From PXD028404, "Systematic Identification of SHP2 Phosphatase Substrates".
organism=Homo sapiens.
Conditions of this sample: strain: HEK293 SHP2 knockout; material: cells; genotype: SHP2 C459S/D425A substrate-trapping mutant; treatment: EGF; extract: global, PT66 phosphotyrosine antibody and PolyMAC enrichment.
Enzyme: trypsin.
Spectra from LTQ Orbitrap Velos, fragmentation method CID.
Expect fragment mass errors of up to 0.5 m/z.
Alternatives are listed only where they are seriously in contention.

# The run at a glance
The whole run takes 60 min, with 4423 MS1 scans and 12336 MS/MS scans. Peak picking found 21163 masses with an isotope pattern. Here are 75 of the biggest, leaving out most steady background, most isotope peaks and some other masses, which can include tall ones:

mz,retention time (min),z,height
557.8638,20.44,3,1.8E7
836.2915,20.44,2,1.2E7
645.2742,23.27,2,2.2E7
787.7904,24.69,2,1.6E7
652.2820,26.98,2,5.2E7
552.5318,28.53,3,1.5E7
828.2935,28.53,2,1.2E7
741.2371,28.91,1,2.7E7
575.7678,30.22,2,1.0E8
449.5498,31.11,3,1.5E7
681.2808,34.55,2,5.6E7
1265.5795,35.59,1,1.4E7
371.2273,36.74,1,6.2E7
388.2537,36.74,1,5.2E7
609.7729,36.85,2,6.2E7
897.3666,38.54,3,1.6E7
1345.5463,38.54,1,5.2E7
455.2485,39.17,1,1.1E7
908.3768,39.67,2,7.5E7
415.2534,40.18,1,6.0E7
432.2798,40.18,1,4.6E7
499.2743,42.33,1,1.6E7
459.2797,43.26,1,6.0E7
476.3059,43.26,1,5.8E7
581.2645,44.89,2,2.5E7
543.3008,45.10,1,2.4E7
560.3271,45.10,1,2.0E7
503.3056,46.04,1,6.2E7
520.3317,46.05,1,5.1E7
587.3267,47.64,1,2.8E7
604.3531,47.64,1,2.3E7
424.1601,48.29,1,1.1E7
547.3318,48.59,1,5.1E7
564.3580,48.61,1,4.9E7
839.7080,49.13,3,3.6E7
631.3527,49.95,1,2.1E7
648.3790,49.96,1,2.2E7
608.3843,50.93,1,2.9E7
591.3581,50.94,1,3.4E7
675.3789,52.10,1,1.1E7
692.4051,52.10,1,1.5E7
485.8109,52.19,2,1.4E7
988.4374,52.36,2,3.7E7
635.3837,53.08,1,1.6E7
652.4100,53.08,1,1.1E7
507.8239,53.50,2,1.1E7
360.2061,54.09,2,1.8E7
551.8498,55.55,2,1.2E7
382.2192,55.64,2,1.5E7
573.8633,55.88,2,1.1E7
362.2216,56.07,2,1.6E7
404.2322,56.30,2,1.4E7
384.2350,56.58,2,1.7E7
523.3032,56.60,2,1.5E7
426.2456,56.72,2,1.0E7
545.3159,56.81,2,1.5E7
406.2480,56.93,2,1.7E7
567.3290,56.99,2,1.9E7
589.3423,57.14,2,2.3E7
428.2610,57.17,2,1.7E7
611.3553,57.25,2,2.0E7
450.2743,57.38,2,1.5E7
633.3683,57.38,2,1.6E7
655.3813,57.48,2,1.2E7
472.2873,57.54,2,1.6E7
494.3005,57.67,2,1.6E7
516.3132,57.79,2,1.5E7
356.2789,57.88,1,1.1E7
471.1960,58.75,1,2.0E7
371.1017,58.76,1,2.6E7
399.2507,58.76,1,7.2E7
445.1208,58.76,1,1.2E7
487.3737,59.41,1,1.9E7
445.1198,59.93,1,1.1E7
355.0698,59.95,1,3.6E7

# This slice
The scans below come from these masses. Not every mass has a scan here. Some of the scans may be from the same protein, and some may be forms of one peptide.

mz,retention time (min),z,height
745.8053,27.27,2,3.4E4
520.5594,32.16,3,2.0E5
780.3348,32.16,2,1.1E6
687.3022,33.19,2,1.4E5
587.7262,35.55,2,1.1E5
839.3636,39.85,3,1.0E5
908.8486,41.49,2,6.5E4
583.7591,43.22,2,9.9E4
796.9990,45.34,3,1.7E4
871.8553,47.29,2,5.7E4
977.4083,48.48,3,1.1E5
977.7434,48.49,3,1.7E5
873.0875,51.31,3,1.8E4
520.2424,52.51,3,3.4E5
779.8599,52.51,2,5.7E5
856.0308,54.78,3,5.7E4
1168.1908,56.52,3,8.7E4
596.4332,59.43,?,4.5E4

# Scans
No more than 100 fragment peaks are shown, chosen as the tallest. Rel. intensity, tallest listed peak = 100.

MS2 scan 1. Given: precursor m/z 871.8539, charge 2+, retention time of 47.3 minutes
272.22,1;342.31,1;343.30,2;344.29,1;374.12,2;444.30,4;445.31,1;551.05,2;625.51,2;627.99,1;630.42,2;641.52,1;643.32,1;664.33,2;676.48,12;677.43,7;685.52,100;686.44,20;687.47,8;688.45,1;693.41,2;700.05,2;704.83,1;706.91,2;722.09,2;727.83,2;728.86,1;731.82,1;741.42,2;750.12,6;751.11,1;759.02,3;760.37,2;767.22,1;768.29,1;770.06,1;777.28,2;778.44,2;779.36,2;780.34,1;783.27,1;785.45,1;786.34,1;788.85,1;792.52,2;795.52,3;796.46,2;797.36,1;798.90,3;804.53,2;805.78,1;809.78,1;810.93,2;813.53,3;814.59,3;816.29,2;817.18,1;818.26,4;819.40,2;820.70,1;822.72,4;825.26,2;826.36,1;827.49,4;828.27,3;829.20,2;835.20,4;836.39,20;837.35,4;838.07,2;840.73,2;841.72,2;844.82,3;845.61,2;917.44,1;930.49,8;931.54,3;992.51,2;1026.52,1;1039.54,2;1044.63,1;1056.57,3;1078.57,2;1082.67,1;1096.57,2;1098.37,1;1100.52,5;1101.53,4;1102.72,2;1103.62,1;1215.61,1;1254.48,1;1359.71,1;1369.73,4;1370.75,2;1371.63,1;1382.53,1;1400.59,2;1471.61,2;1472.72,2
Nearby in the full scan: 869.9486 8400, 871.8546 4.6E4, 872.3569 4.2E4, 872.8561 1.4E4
Fragment assignments: 343.30 y(3); 444.30 y(4); 445.31 y(4) 13C; 676.48 y(12)-H2O 2+; 685.52 y(12) 2+; 750.12 y(13) 2+; 795.52 b(8)-H2O; 813.53 b(8); 930.49 y(7); 931.54 y(7) 13C; 1056.57 b(9); 1100.52 y(9); 1101.53 y(9) 13C; 1369.73 y(12); 1370.75 y(12) 13C; 1400.59 b(12)
Best candidate: DEEPGDGLY[Phospho]GWTAPR - very strong

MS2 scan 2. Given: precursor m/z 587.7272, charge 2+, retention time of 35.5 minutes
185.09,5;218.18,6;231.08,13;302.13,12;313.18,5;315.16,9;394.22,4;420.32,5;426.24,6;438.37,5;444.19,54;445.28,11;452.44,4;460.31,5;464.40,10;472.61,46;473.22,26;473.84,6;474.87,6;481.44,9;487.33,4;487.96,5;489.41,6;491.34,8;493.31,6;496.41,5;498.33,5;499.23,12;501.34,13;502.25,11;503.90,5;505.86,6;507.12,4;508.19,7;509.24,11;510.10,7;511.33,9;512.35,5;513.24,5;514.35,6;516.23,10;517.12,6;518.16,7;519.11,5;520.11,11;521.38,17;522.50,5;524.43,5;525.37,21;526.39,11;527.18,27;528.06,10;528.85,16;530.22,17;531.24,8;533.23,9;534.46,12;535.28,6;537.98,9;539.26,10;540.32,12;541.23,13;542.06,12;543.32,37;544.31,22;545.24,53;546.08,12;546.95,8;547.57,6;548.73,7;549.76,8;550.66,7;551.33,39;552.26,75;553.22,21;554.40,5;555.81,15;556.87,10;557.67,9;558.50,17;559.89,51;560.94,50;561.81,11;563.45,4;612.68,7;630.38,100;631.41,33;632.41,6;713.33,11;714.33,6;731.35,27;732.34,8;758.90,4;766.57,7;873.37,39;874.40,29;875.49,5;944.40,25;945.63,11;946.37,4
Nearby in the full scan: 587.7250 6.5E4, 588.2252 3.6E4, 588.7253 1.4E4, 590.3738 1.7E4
Fragment assignments: 218.18 y(2); 231.08 b(2); 302.13 b(3); 426.24 y(4)-H2O; 444.19 y(4); 445.28 y(4) 13C; 472.61 y(7) 2+; 527.18 b(4)-H2O; 528.06 b(4)-H2O 13C; 530.22 y(8) 2+; 545.24 b(4); 546.08 b(4) 13C; 630.38 y(5); 631.41 y(5) 13C; 731.35 b(5); 732.34 b(5) 13C; 873.37 y(6); 944.40 y(7)
Best candidate: DDAY[Phospho]WPEAK - very strong

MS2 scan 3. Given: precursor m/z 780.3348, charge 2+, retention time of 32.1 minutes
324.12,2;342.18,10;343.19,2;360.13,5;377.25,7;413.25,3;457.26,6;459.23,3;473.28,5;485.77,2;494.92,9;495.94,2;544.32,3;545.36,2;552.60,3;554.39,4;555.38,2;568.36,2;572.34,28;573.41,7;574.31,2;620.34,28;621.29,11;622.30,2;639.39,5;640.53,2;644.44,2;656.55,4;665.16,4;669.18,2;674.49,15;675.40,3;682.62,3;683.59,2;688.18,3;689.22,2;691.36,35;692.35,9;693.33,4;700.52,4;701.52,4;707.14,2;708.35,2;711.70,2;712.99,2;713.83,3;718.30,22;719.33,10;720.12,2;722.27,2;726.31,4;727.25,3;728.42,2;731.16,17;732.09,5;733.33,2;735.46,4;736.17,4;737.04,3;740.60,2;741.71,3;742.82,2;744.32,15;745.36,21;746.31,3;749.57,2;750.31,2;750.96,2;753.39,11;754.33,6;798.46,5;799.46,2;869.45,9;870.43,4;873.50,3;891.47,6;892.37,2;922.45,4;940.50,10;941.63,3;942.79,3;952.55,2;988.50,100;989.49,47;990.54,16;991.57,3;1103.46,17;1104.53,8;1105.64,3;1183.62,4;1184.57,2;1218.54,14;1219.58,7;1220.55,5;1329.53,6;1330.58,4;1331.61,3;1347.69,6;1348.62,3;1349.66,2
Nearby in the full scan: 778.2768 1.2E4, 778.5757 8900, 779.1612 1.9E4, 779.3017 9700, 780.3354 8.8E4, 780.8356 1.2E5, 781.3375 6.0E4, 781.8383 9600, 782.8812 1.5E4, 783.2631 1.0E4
Fragment assignments: 342.18 b(3); 377.25 y(3); 457.26 b(4); 494.92 y(8) 2+; 544.32 a(5); 554.39 b(5)-H2O; 572.34 b(5); 573.41 b(5) 13C; 620.34 y(4); 621.29 y(4) 13C; 674.49 y(11) 2+; 691.36 y(5); 692.35 y(5) 13C; 731.16 y(12) 2+; 744.32 y(6)-H2O; 745.36 y(6)-NH3; 746.31 y(6)-NH3 13C; 798.46 b(7); 799.46 b(7) 13C; 869.45 b(8); 870.43 b(8) 13C; 873.50 y(7)-H2O; 891.47 y(7); 892.37 y(7) 13C; 922.45 b(9)-H2O; 940.50 b(9); 941.63 b(9) 13C; 988.50 y(8); 989.49 y(8) 13C; 1103.46 y(9); 1104.53 y(9) 13C; 1183.62 b(10); 1184.57 b(10) 13C; 1218.54 y(10); 1219.58 y(10) 13C; 1329.53 y(11)-H2O
Best candidate: VLEDDPEAAY[Phospho]TTR - very strong

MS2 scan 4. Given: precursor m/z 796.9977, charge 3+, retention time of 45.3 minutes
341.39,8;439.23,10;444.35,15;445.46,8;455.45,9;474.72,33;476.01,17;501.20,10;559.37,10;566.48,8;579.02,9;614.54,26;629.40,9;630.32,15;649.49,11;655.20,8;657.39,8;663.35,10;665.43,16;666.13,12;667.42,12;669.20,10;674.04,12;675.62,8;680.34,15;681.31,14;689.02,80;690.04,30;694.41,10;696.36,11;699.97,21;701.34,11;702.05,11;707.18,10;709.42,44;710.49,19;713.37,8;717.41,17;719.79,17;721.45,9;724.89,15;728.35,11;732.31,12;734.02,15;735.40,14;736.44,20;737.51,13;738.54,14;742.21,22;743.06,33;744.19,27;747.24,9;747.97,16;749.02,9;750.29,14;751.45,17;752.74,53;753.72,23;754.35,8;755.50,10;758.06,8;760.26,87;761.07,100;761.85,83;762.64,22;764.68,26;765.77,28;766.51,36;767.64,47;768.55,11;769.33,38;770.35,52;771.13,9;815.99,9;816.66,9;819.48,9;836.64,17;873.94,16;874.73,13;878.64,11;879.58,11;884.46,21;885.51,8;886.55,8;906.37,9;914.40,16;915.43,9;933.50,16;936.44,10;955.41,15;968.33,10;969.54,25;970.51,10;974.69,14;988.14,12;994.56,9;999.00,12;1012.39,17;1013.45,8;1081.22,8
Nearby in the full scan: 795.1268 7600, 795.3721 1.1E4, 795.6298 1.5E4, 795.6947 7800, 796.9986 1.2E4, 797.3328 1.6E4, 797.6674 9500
Fragment assignments: 444.35 y(4); 630.32 y(6); 689.02 y(13) 2+; 717.41 y(7); 728.35 b(12) 2+; 752.74 y(14) 2+; 873.94 y(16) 2+; 914.40 b(8)-H3PO4 or b(16)-H2O 2+; 933.50 y(9); 1012.39 b(8); 1013.45 b(8) 13C
Best candidate: EES[Phospho]SELEQPFAQDTSSVGPDR at M+1 - weak or EESS[Phospho]ELEQPFAQDTSSVGPDR at M+1 - weak

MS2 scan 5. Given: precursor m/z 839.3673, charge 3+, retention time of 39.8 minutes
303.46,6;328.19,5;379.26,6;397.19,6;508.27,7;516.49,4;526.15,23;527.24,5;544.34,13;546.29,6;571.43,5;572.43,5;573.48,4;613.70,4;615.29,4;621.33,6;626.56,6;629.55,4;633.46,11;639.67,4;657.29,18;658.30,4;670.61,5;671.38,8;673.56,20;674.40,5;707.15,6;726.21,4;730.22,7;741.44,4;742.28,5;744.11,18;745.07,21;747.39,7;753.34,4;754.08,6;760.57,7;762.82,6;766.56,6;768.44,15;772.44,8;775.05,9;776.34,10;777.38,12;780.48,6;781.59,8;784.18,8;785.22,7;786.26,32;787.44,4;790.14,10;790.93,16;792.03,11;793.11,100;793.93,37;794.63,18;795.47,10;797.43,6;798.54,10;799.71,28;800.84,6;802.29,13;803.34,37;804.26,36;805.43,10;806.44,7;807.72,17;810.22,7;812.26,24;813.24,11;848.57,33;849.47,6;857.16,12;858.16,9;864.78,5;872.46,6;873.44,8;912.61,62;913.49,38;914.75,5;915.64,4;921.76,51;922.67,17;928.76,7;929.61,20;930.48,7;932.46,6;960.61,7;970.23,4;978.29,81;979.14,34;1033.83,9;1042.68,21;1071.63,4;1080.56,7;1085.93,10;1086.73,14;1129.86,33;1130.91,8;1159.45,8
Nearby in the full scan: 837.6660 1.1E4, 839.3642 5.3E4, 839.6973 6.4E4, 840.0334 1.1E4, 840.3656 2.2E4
Fragment assignments: 572.43 y(5); 657.29 b(6)-H2O; 658.30 b(6)-H2O 13C; 671.38 y(6); 744.11 y(14)-H3PO4 2+ or y(13) 2+; 776.34 a(7); 786.26 b(7)-H2O; 787.44 b(7)-H2O 13C; 793.11 y(14) 2+; 857.16 y(15) 2+; 872.46 y(16)-H3PO4 2+; 921.76 y(16) 2+; 932.46 b(8); 978.29 y(17) 2+; 1042.68 y(18) 2+; 1080.56 y(20)-H3PO4 2+; 1085.93 y(19) 2+; 1129.86 y(20) 2+
Best candidate: EESSELEQPFAQDTS[Phospho]SVGPDRK - weak or EESSELEQPFAQDTSS[Phospho]VGPDRK - very weak or EESSELEQPFAQDT[Phospho]SSVGPDRK - very weak

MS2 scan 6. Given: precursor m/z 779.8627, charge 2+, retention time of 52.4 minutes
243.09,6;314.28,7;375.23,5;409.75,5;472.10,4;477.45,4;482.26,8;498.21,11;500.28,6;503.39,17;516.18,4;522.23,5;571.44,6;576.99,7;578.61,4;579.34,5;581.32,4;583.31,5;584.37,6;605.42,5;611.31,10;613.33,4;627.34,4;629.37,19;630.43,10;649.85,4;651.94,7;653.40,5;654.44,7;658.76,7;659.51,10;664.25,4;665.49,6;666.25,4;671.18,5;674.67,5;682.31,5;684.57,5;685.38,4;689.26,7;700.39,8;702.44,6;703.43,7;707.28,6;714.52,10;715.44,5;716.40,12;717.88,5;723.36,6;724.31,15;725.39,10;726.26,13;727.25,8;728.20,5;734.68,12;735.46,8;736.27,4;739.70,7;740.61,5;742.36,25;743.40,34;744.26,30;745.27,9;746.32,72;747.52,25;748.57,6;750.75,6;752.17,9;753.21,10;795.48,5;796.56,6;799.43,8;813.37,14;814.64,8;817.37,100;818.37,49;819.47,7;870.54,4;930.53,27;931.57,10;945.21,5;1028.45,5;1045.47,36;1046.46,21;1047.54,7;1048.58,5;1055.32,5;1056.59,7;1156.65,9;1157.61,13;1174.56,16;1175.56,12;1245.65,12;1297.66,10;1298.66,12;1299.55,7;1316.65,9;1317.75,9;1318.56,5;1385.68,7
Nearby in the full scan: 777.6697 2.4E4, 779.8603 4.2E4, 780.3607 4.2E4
Fragment assignments: 243.09 b(2); 314.28 b(3); 375.23 y(3); 503.39 y(4); 611.31 b(6)-H2O; 629.37 b(6); 630.43 b(6) 13C; 723.36 y(12) 2+; 724.31 b(7)-H2O; 742.36 b(7); 746.32 y(5); 795.48 b(8)-H2O; 799.43 y(6)-H2O; 813.37 b(8); 817.37 y(6); 818.37 y(6) 13C; 930.53 y(7); 931.57 y(7) 13C; 1045.47 y(8); 1046.46 y(8) 13C; 1056.59 b(9); 1157.61 y(9)-NH3; 1174.56 y(9); 1175.56 y(9) 13C; 1245.65 y(10); 1297.66 b(11); 1298.66 y(11)-H2O; 1316.65 y(11); 1317.75 y(11) 13C
Best candidate: LEAAEDIAY[Phospho]QLSR - very strong

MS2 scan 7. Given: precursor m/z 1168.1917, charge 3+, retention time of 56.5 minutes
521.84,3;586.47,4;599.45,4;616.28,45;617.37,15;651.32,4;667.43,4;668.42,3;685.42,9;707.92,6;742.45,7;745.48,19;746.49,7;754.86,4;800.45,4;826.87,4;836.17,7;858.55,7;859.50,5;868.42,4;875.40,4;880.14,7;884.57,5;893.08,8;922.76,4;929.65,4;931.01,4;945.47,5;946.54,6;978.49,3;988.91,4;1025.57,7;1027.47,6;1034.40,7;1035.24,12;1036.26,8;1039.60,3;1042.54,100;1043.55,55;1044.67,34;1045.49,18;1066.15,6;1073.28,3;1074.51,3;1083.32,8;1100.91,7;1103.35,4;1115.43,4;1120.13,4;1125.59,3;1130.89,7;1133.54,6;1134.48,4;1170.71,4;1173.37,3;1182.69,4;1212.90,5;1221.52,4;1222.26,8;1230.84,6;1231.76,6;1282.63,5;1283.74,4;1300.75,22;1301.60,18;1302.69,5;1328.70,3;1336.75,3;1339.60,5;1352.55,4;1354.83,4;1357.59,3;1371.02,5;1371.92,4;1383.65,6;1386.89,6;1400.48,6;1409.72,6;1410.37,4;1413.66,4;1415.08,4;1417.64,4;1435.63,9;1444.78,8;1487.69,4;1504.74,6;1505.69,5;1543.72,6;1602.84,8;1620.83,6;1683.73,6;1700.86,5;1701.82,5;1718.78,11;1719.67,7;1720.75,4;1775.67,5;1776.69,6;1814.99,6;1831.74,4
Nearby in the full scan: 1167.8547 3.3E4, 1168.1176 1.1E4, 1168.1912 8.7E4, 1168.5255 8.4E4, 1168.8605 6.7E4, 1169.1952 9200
Fragment assignments: 616.28 y(5); 617.37 y(5) 13C; 667.43 b(6)-H2O; 685.42 b(6); 745.48 y(6); 746.49 y(6) 13C; 800.45 b(7); 858.55 y(7); 859.50 y(7) 13C; 893.08 y(15) 2+; 945.47 y(8); 1042.54 y(9); 1043.55 y(9) 13C; 1282.63 y(11)-H2O; 1283.74 y(11)-H2O 13C; 1300.75 y(11); 1339.60 b(12)-H2O; 1357.59 b(12); 1409.72 y(24) 2+; 1413.66 y(12); 1504.74 b(13); 1505.69 b(13) 13C; 1620.83 b(15)-H3PO4; 1718.78 b(15); 1719.67 b(15) 13C; 1831.74 b(16)
Best candidate: ETINNLDTSS[Phospho]SDFTILQ[Deamidated]EIEEPSLEPENEK - weak or ETINNLDTS[Phospho]SSDFTILQEIEEPSLEPENEK at M+1 - very weak or ETINNLDTSS[Phospho]SDFTILQEIEEPSLEPENEK at M+1 - very weak or ETINNLDT[Phospho]SSSDFTILQEIEEPSLEPENEK at M+1 - very weak

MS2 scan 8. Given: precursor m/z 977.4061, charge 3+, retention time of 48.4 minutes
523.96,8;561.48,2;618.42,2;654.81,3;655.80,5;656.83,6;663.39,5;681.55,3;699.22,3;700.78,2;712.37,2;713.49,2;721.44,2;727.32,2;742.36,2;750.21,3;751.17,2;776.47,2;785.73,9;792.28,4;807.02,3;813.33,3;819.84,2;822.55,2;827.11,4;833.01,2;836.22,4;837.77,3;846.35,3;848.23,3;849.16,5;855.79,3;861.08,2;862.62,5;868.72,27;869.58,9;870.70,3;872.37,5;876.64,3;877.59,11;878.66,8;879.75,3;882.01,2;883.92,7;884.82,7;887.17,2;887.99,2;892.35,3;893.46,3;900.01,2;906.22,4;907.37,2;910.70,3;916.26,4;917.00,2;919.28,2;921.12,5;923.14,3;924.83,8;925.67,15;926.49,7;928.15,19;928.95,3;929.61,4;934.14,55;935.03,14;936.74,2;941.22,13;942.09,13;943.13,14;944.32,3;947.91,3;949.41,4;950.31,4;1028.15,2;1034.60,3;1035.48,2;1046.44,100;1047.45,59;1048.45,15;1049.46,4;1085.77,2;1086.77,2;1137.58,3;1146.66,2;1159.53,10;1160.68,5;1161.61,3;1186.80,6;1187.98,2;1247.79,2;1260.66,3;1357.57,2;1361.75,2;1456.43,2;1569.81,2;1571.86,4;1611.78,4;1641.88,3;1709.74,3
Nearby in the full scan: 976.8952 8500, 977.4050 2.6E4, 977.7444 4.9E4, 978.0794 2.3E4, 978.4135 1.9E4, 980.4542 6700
Fragment assignments: 523.96 y(8) 2+; 785.73 b(14) 2+; 877.59 b(16)-H2O 2+; 934.14 b(17)-H2O 2+; 943.13 b(17) 2+; 949.41 y(7); 1046.44 y(8); 1047.45 y(8) 13C; 1159.53 y(9); 1160.68 y(9) 13C; 1569.81 b(14)
Best candidate: DES[Phospho]GFPKPPSYNVATTLPSY[Phospho]DEAER - weak or DESGFPKPPSY[Phospho]NVATTLPSY[Phospho]DEAER - weak or DESGFPKPPS[Phospho]YNVATTLPSY[Phospho]DEAER - very weak

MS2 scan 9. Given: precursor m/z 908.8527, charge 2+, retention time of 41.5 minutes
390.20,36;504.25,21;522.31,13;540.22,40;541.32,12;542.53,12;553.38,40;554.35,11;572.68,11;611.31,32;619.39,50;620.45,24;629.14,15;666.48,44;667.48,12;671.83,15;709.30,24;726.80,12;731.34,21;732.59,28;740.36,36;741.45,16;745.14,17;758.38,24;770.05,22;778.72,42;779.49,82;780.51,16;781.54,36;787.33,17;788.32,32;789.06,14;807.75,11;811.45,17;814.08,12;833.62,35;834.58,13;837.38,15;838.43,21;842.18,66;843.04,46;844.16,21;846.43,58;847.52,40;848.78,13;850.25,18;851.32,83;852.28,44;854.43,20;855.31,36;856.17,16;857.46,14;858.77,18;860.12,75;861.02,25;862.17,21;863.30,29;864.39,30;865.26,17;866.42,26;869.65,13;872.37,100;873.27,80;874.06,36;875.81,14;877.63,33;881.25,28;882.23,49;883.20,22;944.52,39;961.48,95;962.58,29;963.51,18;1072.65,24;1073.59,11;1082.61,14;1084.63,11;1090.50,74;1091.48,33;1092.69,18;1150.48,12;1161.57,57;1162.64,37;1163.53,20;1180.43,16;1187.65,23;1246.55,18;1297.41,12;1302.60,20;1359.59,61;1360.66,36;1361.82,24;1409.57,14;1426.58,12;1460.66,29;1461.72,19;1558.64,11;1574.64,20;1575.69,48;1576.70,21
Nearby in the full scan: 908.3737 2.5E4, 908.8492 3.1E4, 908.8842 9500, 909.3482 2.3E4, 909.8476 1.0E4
Fragment assignments: 504.25 y(4); 619.39 y(5); 620.45 y(5) 13C; 709.30 b(6)-H2O; 758.38 b(7)-H3PO4; 846.43 y(7); 847.52 y(7) 13C; 860.12 precursor-H3PO4 2+; 961.48 y(8); 962.58 y(8) 13C; 1090.50 y(9); 1091.48 y(9) 13C; 1161.57 y(10); 1162.64 y(10) 13C; 1180.43 b(10)-H2O; 1359.59 y(12)-H3PO4; 1360.66 y(12)-H3PO4 13C
Best candidate: ETES[Phospho]EAEDNLDDLEK - weak or ET[Phospho]ESEAEDNLDDLEK - weak

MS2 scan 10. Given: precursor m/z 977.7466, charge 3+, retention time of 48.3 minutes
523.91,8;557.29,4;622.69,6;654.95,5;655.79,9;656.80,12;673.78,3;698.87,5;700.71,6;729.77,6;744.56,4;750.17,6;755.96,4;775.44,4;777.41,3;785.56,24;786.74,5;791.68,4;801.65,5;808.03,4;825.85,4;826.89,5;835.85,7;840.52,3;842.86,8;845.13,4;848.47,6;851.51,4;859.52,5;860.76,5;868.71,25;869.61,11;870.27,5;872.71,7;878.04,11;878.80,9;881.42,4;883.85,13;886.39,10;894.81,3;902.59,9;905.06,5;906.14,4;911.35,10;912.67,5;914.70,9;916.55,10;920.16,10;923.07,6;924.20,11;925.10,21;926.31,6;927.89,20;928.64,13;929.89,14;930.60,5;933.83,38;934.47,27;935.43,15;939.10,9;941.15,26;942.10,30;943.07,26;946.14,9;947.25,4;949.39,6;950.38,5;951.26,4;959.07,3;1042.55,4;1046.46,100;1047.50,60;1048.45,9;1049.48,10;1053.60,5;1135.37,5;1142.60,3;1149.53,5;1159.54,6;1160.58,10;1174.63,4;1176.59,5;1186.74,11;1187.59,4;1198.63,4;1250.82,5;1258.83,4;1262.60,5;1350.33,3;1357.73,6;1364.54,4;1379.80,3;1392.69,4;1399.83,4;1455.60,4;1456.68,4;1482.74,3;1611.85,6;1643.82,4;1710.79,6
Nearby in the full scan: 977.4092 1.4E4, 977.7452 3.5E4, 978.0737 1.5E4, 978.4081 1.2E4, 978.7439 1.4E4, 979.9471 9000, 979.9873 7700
Fragment assignments: 785.56 b(14) 2+; 835.85 b(15) 2+; 886.39 b(16) 2+; 905.06 y(15) 2+; 933.83 b(17)-H2O 2+; 949.39 y(7); 1046.46 y(8); 1047.50 y(8) 13C; 1159.54 y(9)
Best candidate: DESGFPKPPS[Phospho]YNVATTLPSY[Phospho]DEAER at M+1 - very weak or DESGFPKPPSY[Phospho]NVATTLPSY[Phospho]DEAER at M+1 - very weak or DES[Phospho]GFPKPPSYNVATTLPSY[Phospho]DEAER at M+1 - very weak

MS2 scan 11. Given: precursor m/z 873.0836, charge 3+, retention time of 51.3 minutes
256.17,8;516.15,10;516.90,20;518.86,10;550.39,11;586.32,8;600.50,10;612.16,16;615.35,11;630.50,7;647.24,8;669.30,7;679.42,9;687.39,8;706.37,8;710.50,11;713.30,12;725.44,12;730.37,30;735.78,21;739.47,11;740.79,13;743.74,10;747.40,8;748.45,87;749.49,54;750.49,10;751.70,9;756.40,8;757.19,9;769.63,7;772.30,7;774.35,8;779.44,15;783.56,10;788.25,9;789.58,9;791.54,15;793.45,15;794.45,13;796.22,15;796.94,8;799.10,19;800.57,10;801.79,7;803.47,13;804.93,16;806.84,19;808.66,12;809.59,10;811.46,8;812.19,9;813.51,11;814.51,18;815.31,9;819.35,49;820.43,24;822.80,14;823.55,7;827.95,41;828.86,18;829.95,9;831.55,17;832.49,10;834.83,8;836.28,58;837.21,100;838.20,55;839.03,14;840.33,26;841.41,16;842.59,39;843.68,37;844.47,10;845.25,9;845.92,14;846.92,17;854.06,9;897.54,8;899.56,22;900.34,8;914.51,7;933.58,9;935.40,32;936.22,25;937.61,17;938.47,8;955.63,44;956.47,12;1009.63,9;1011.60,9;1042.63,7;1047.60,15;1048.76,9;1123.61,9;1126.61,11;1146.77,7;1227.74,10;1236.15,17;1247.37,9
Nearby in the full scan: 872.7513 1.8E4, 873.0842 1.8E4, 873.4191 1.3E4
Fragment assignments: 550.39 y(6); 630.50 b(6); 725.44 b(7)-H2O; 748.45 y(8); 749.49 y(8) 13C; 788.25 y(15) 2+; 819.35 y(9); 820.43 y(9) 13C; 831.55 y(16) 2+; 842.59 b(8); 899.56 b(16) 2+; 914.51 y(10)-H2O; 935.40 b(17) 2+; 937.61 y(18) 2+ or b(9)-H2O; 955.63 b(9); 956.47 b(9) 13C; 1042.63 b(10); 1047.60 y(11); 1048.76 y(11) 13C; 1146.77 y(12); 1227.74 b(12)
Best candidate: VQETGDIVISNAY[Phospho]VDLAPTSGTSAK at M+1 - moderate or VQETGDIVISN[Deamidated]AY[Phospho]VDLAPTSGTSAK - very weak

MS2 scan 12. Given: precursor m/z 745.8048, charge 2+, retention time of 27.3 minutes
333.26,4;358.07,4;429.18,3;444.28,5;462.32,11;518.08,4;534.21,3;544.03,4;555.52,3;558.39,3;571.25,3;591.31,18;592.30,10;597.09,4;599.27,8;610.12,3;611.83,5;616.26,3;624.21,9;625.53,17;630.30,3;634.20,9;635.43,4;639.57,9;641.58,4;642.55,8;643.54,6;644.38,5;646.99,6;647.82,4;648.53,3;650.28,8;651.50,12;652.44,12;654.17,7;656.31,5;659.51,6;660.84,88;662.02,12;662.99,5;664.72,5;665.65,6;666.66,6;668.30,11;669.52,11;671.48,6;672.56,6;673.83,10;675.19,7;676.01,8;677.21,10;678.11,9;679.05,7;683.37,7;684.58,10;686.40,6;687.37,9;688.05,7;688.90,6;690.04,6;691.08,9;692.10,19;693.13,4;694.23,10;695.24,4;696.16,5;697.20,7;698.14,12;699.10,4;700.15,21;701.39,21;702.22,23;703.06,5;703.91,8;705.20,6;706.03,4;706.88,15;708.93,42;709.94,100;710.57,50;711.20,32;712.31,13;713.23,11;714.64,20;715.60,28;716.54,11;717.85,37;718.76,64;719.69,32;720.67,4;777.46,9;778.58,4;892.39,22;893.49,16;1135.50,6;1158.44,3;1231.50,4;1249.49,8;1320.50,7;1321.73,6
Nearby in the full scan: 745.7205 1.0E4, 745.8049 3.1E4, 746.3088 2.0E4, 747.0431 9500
Fragment assignments: 333.26 y(3); 444.28 y(4)-H2O; 462.32 y(4); 571.25 a(5); 591.31 y(5); 599.27 b(5); 625.53 y(10) 2+; 660.84 y(11) 2+; 697.20 b(6)-NH3; 710.57 y(12) 2+; 777.46 y(7); 778.58 y(7) 13C; 892.39 y(8); 893.49 y(8) 13C; 1135.50 y(9); 1158.44 b(10); 1231.50 y(10)-H2O; 1249.49 y(10); 1320.50 y(11)
Best candidate: AVANY[Phospho]DSVEEGEK - very strong

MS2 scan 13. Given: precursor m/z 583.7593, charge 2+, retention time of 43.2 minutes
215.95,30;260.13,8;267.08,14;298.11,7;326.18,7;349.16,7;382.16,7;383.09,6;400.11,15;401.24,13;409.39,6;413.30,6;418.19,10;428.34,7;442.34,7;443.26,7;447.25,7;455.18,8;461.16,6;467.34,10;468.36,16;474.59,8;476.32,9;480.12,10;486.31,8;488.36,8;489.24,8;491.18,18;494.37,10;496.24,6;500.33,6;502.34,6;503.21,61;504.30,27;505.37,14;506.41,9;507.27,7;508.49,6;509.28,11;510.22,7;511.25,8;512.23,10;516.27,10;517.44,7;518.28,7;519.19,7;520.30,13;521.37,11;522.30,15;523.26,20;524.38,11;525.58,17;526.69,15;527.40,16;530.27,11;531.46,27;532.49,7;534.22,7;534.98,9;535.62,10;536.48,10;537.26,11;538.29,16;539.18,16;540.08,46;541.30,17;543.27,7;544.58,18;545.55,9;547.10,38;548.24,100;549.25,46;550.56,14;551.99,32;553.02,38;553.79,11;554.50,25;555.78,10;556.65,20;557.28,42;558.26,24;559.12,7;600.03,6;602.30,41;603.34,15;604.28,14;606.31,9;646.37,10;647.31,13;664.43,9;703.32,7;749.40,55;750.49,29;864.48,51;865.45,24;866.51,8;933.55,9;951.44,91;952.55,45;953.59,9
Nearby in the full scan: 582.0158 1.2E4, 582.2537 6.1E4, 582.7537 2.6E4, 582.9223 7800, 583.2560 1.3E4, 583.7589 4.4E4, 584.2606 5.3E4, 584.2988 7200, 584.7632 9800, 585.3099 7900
Fragment assignments: 260.13 y(2); 400.11 b(4)-H2O; 418.19 b(4); 476.32 y(7) 2+; 503.21 y(3); 504.30 y(3) 13C; 548.24 b(5)-NH3; 549.25 b(5)-NH3 13C; 602.30 y(4); 603.34 y(4) 13C; 646.37 b(6)-H2O; 647.31 b(6)-NH3; 749.40 y(5); 750.49 y(5) 13C; 864.48 y(6); 865.45 y(6) 13C; 951.44 y(7); 952.55 y(7) 13C
Best candidate: NTSDFVY[Phospho]LK - very strong

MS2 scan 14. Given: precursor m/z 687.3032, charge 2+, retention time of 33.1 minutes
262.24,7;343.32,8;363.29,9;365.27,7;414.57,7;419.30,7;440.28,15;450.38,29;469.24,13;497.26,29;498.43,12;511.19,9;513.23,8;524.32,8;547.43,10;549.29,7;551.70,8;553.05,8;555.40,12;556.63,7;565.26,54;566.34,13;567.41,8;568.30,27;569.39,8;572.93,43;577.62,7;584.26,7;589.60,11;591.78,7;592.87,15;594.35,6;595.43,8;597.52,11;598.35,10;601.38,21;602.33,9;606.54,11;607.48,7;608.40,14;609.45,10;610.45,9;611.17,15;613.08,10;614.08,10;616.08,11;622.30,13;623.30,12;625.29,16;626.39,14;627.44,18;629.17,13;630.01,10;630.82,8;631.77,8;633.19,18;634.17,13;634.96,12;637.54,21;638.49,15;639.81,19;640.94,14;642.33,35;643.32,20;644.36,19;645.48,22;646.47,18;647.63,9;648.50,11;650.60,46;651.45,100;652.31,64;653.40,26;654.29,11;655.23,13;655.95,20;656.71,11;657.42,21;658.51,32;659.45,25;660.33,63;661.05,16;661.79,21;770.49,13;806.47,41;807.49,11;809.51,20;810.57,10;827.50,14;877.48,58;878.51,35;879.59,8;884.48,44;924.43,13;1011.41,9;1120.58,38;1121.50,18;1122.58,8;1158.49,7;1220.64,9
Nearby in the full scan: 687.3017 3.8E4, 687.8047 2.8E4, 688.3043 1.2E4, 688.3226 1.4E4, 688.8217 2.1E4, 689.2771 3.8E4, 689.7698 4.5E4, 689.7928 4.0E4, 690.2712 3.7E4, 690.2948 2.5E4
Fragment assignments: 262.24 y(2); 363.29 y(3); 450.38 y(4); 469.24 a(4); 497.26 b(4); 498.43 b(4) 13C; 565.26 y(5); 566.34 y(5) 13C; 568.30 b(5); 569.39 b(5) 13C; 806.47 y(7); 807.49 y(7) 13C; 809.51 b(7); 810.57 b(7) 13C; 877.48 y(8); 878.51 y(8) 13C; 924.43 b(8); 1011.41 b(9); 1120.58 y(9); 1121.50 y(9) 13C
Best candidate: GPVY[Phospho]ALQDSTDK - very strong

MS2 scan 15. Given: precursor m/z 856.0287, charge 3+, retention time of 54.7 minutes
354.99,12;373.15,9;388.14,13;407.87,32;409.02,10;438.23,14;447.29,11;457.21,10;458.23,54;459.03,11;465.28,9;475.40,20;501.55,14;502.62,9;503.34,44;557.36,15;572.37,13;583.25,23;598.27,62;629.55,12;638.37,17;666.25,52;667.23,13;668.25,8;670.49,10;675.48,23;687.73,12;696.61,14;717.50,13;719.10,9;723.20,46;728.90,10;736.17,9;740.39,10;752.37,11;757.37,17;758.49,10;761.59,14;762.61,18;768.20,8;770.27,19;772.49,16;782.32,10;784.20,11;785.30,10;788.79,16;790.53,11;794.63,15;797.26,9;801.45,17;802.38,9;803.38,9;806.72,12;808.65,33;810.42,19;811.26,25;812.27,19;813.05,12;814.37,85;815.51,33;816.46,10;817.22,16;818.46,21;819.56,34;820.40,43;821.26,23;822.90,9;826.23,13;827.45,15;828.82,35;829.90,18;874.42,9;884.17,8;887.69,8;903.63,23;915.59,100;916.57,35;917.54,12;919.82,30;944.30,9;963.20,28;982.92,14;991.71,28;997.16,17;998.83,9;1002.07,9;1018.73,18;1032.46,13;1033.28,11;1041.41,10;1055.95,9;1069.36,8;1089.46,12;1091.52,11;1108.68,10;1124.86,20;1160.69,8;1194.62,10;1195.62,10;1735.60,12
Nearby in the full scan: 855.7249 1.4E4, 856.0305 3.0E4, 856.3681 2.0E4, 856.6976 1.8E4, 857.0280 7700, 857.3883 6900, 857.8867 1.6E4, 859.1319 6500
Fragment assignments: no assignments
Best candidate: none found

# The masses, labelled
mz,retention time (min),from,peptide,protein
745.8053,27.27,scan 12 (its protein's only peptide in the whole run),AVANY[Phospho]DSVEEGEK,HSD17B4 (rests on one peptide)
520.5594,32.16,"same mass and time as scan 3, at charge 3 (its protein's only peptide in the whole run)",VLEDDPEAAY[Phospho]TTR,EPHA3 (or a close relative) (rests on one peptide)
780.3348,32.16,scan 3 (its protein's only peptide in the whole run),VLEDDPEAAY[Phospho]TTR,EPHA3 (or a close relative) (rests on one peptide)
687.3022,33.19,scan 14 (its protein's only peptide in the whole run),GPVY[Phospho]ALQDSTDK,UNC5B (rests on one peptide)
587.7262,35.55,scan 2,DDAY[Phospho]WPEAK,SAFB
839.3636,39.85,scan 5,EESSELEQPFAQDTS[Phospho]SVGPDRK (site uncertain),SAFB (or a close relative)
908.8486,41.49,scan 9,ETES[Phospho]EAEDNLDDLEK (site uncertain),SRRM1
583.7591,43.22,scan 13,NTSDFVY[Phospho]LK,DLG1
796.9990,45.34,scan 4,EES[Phospho]SELEQPFAQDTSSVGPDR at M+1 (site uncertain),SAFB (or a close relative)
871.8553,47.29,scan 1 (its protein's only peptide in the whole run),DEEPGDGLY[Phospho]GWTAPR,GPATCH1 (rests on one peptide)
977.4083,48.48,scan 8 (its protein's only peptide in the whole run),DES[Phospho]GFPKPPSYNVATTLPSY[Phospho]DEAER (site uncertain),NDFIP1 (rests on one peptide)
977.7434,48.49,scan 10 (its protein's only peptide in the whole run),DESGFPKPPS[Phospho]YNVATTLPSY[Phospho]DEAER at M+1 (only a guess),"NDFIP1, if the peptide is right (rests on one peptide)"
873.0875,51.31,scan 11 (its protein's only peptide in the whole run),VQETGDIVISNAY[Phospho]VDLAPTSGTSAK at M+1 (uncertain),HSD17B4 (rests on one peptide)
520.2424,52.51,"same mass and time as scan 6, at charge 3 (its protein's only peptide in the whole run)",LEAAEDIAY[Phospho]QLSR,PHB1 (rests on one peptide)
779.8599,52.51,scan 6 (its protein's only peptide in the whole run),LEAAEDIAY[Phospho]QLSR,PHB1 (rests on one peptide)
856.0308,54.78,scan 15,unknown,-
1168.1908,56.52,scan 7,ETINNLDTSS[Phospho]SDFTILQ[Deamidated]EIEEPSLEPENEK (modification uncertain),SAFB
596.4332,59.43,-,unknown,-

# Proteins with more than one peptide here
- Scans 2, 4, 5 and 7: 4 peptides of Scaffold attachment factor B1 (SAFB, Q15424). These scans cover residues 187-216, 232-253 and 720-728 of its 915 residues. 2 of the peptides could also come from a close relative.
- Scans 11 and 12: 2 peptides of Peroxisomal multifunctional enzyme type 2 (HSD17B4, P51659). These scans cover residues 69-81 and 590-614 of its 736 residues.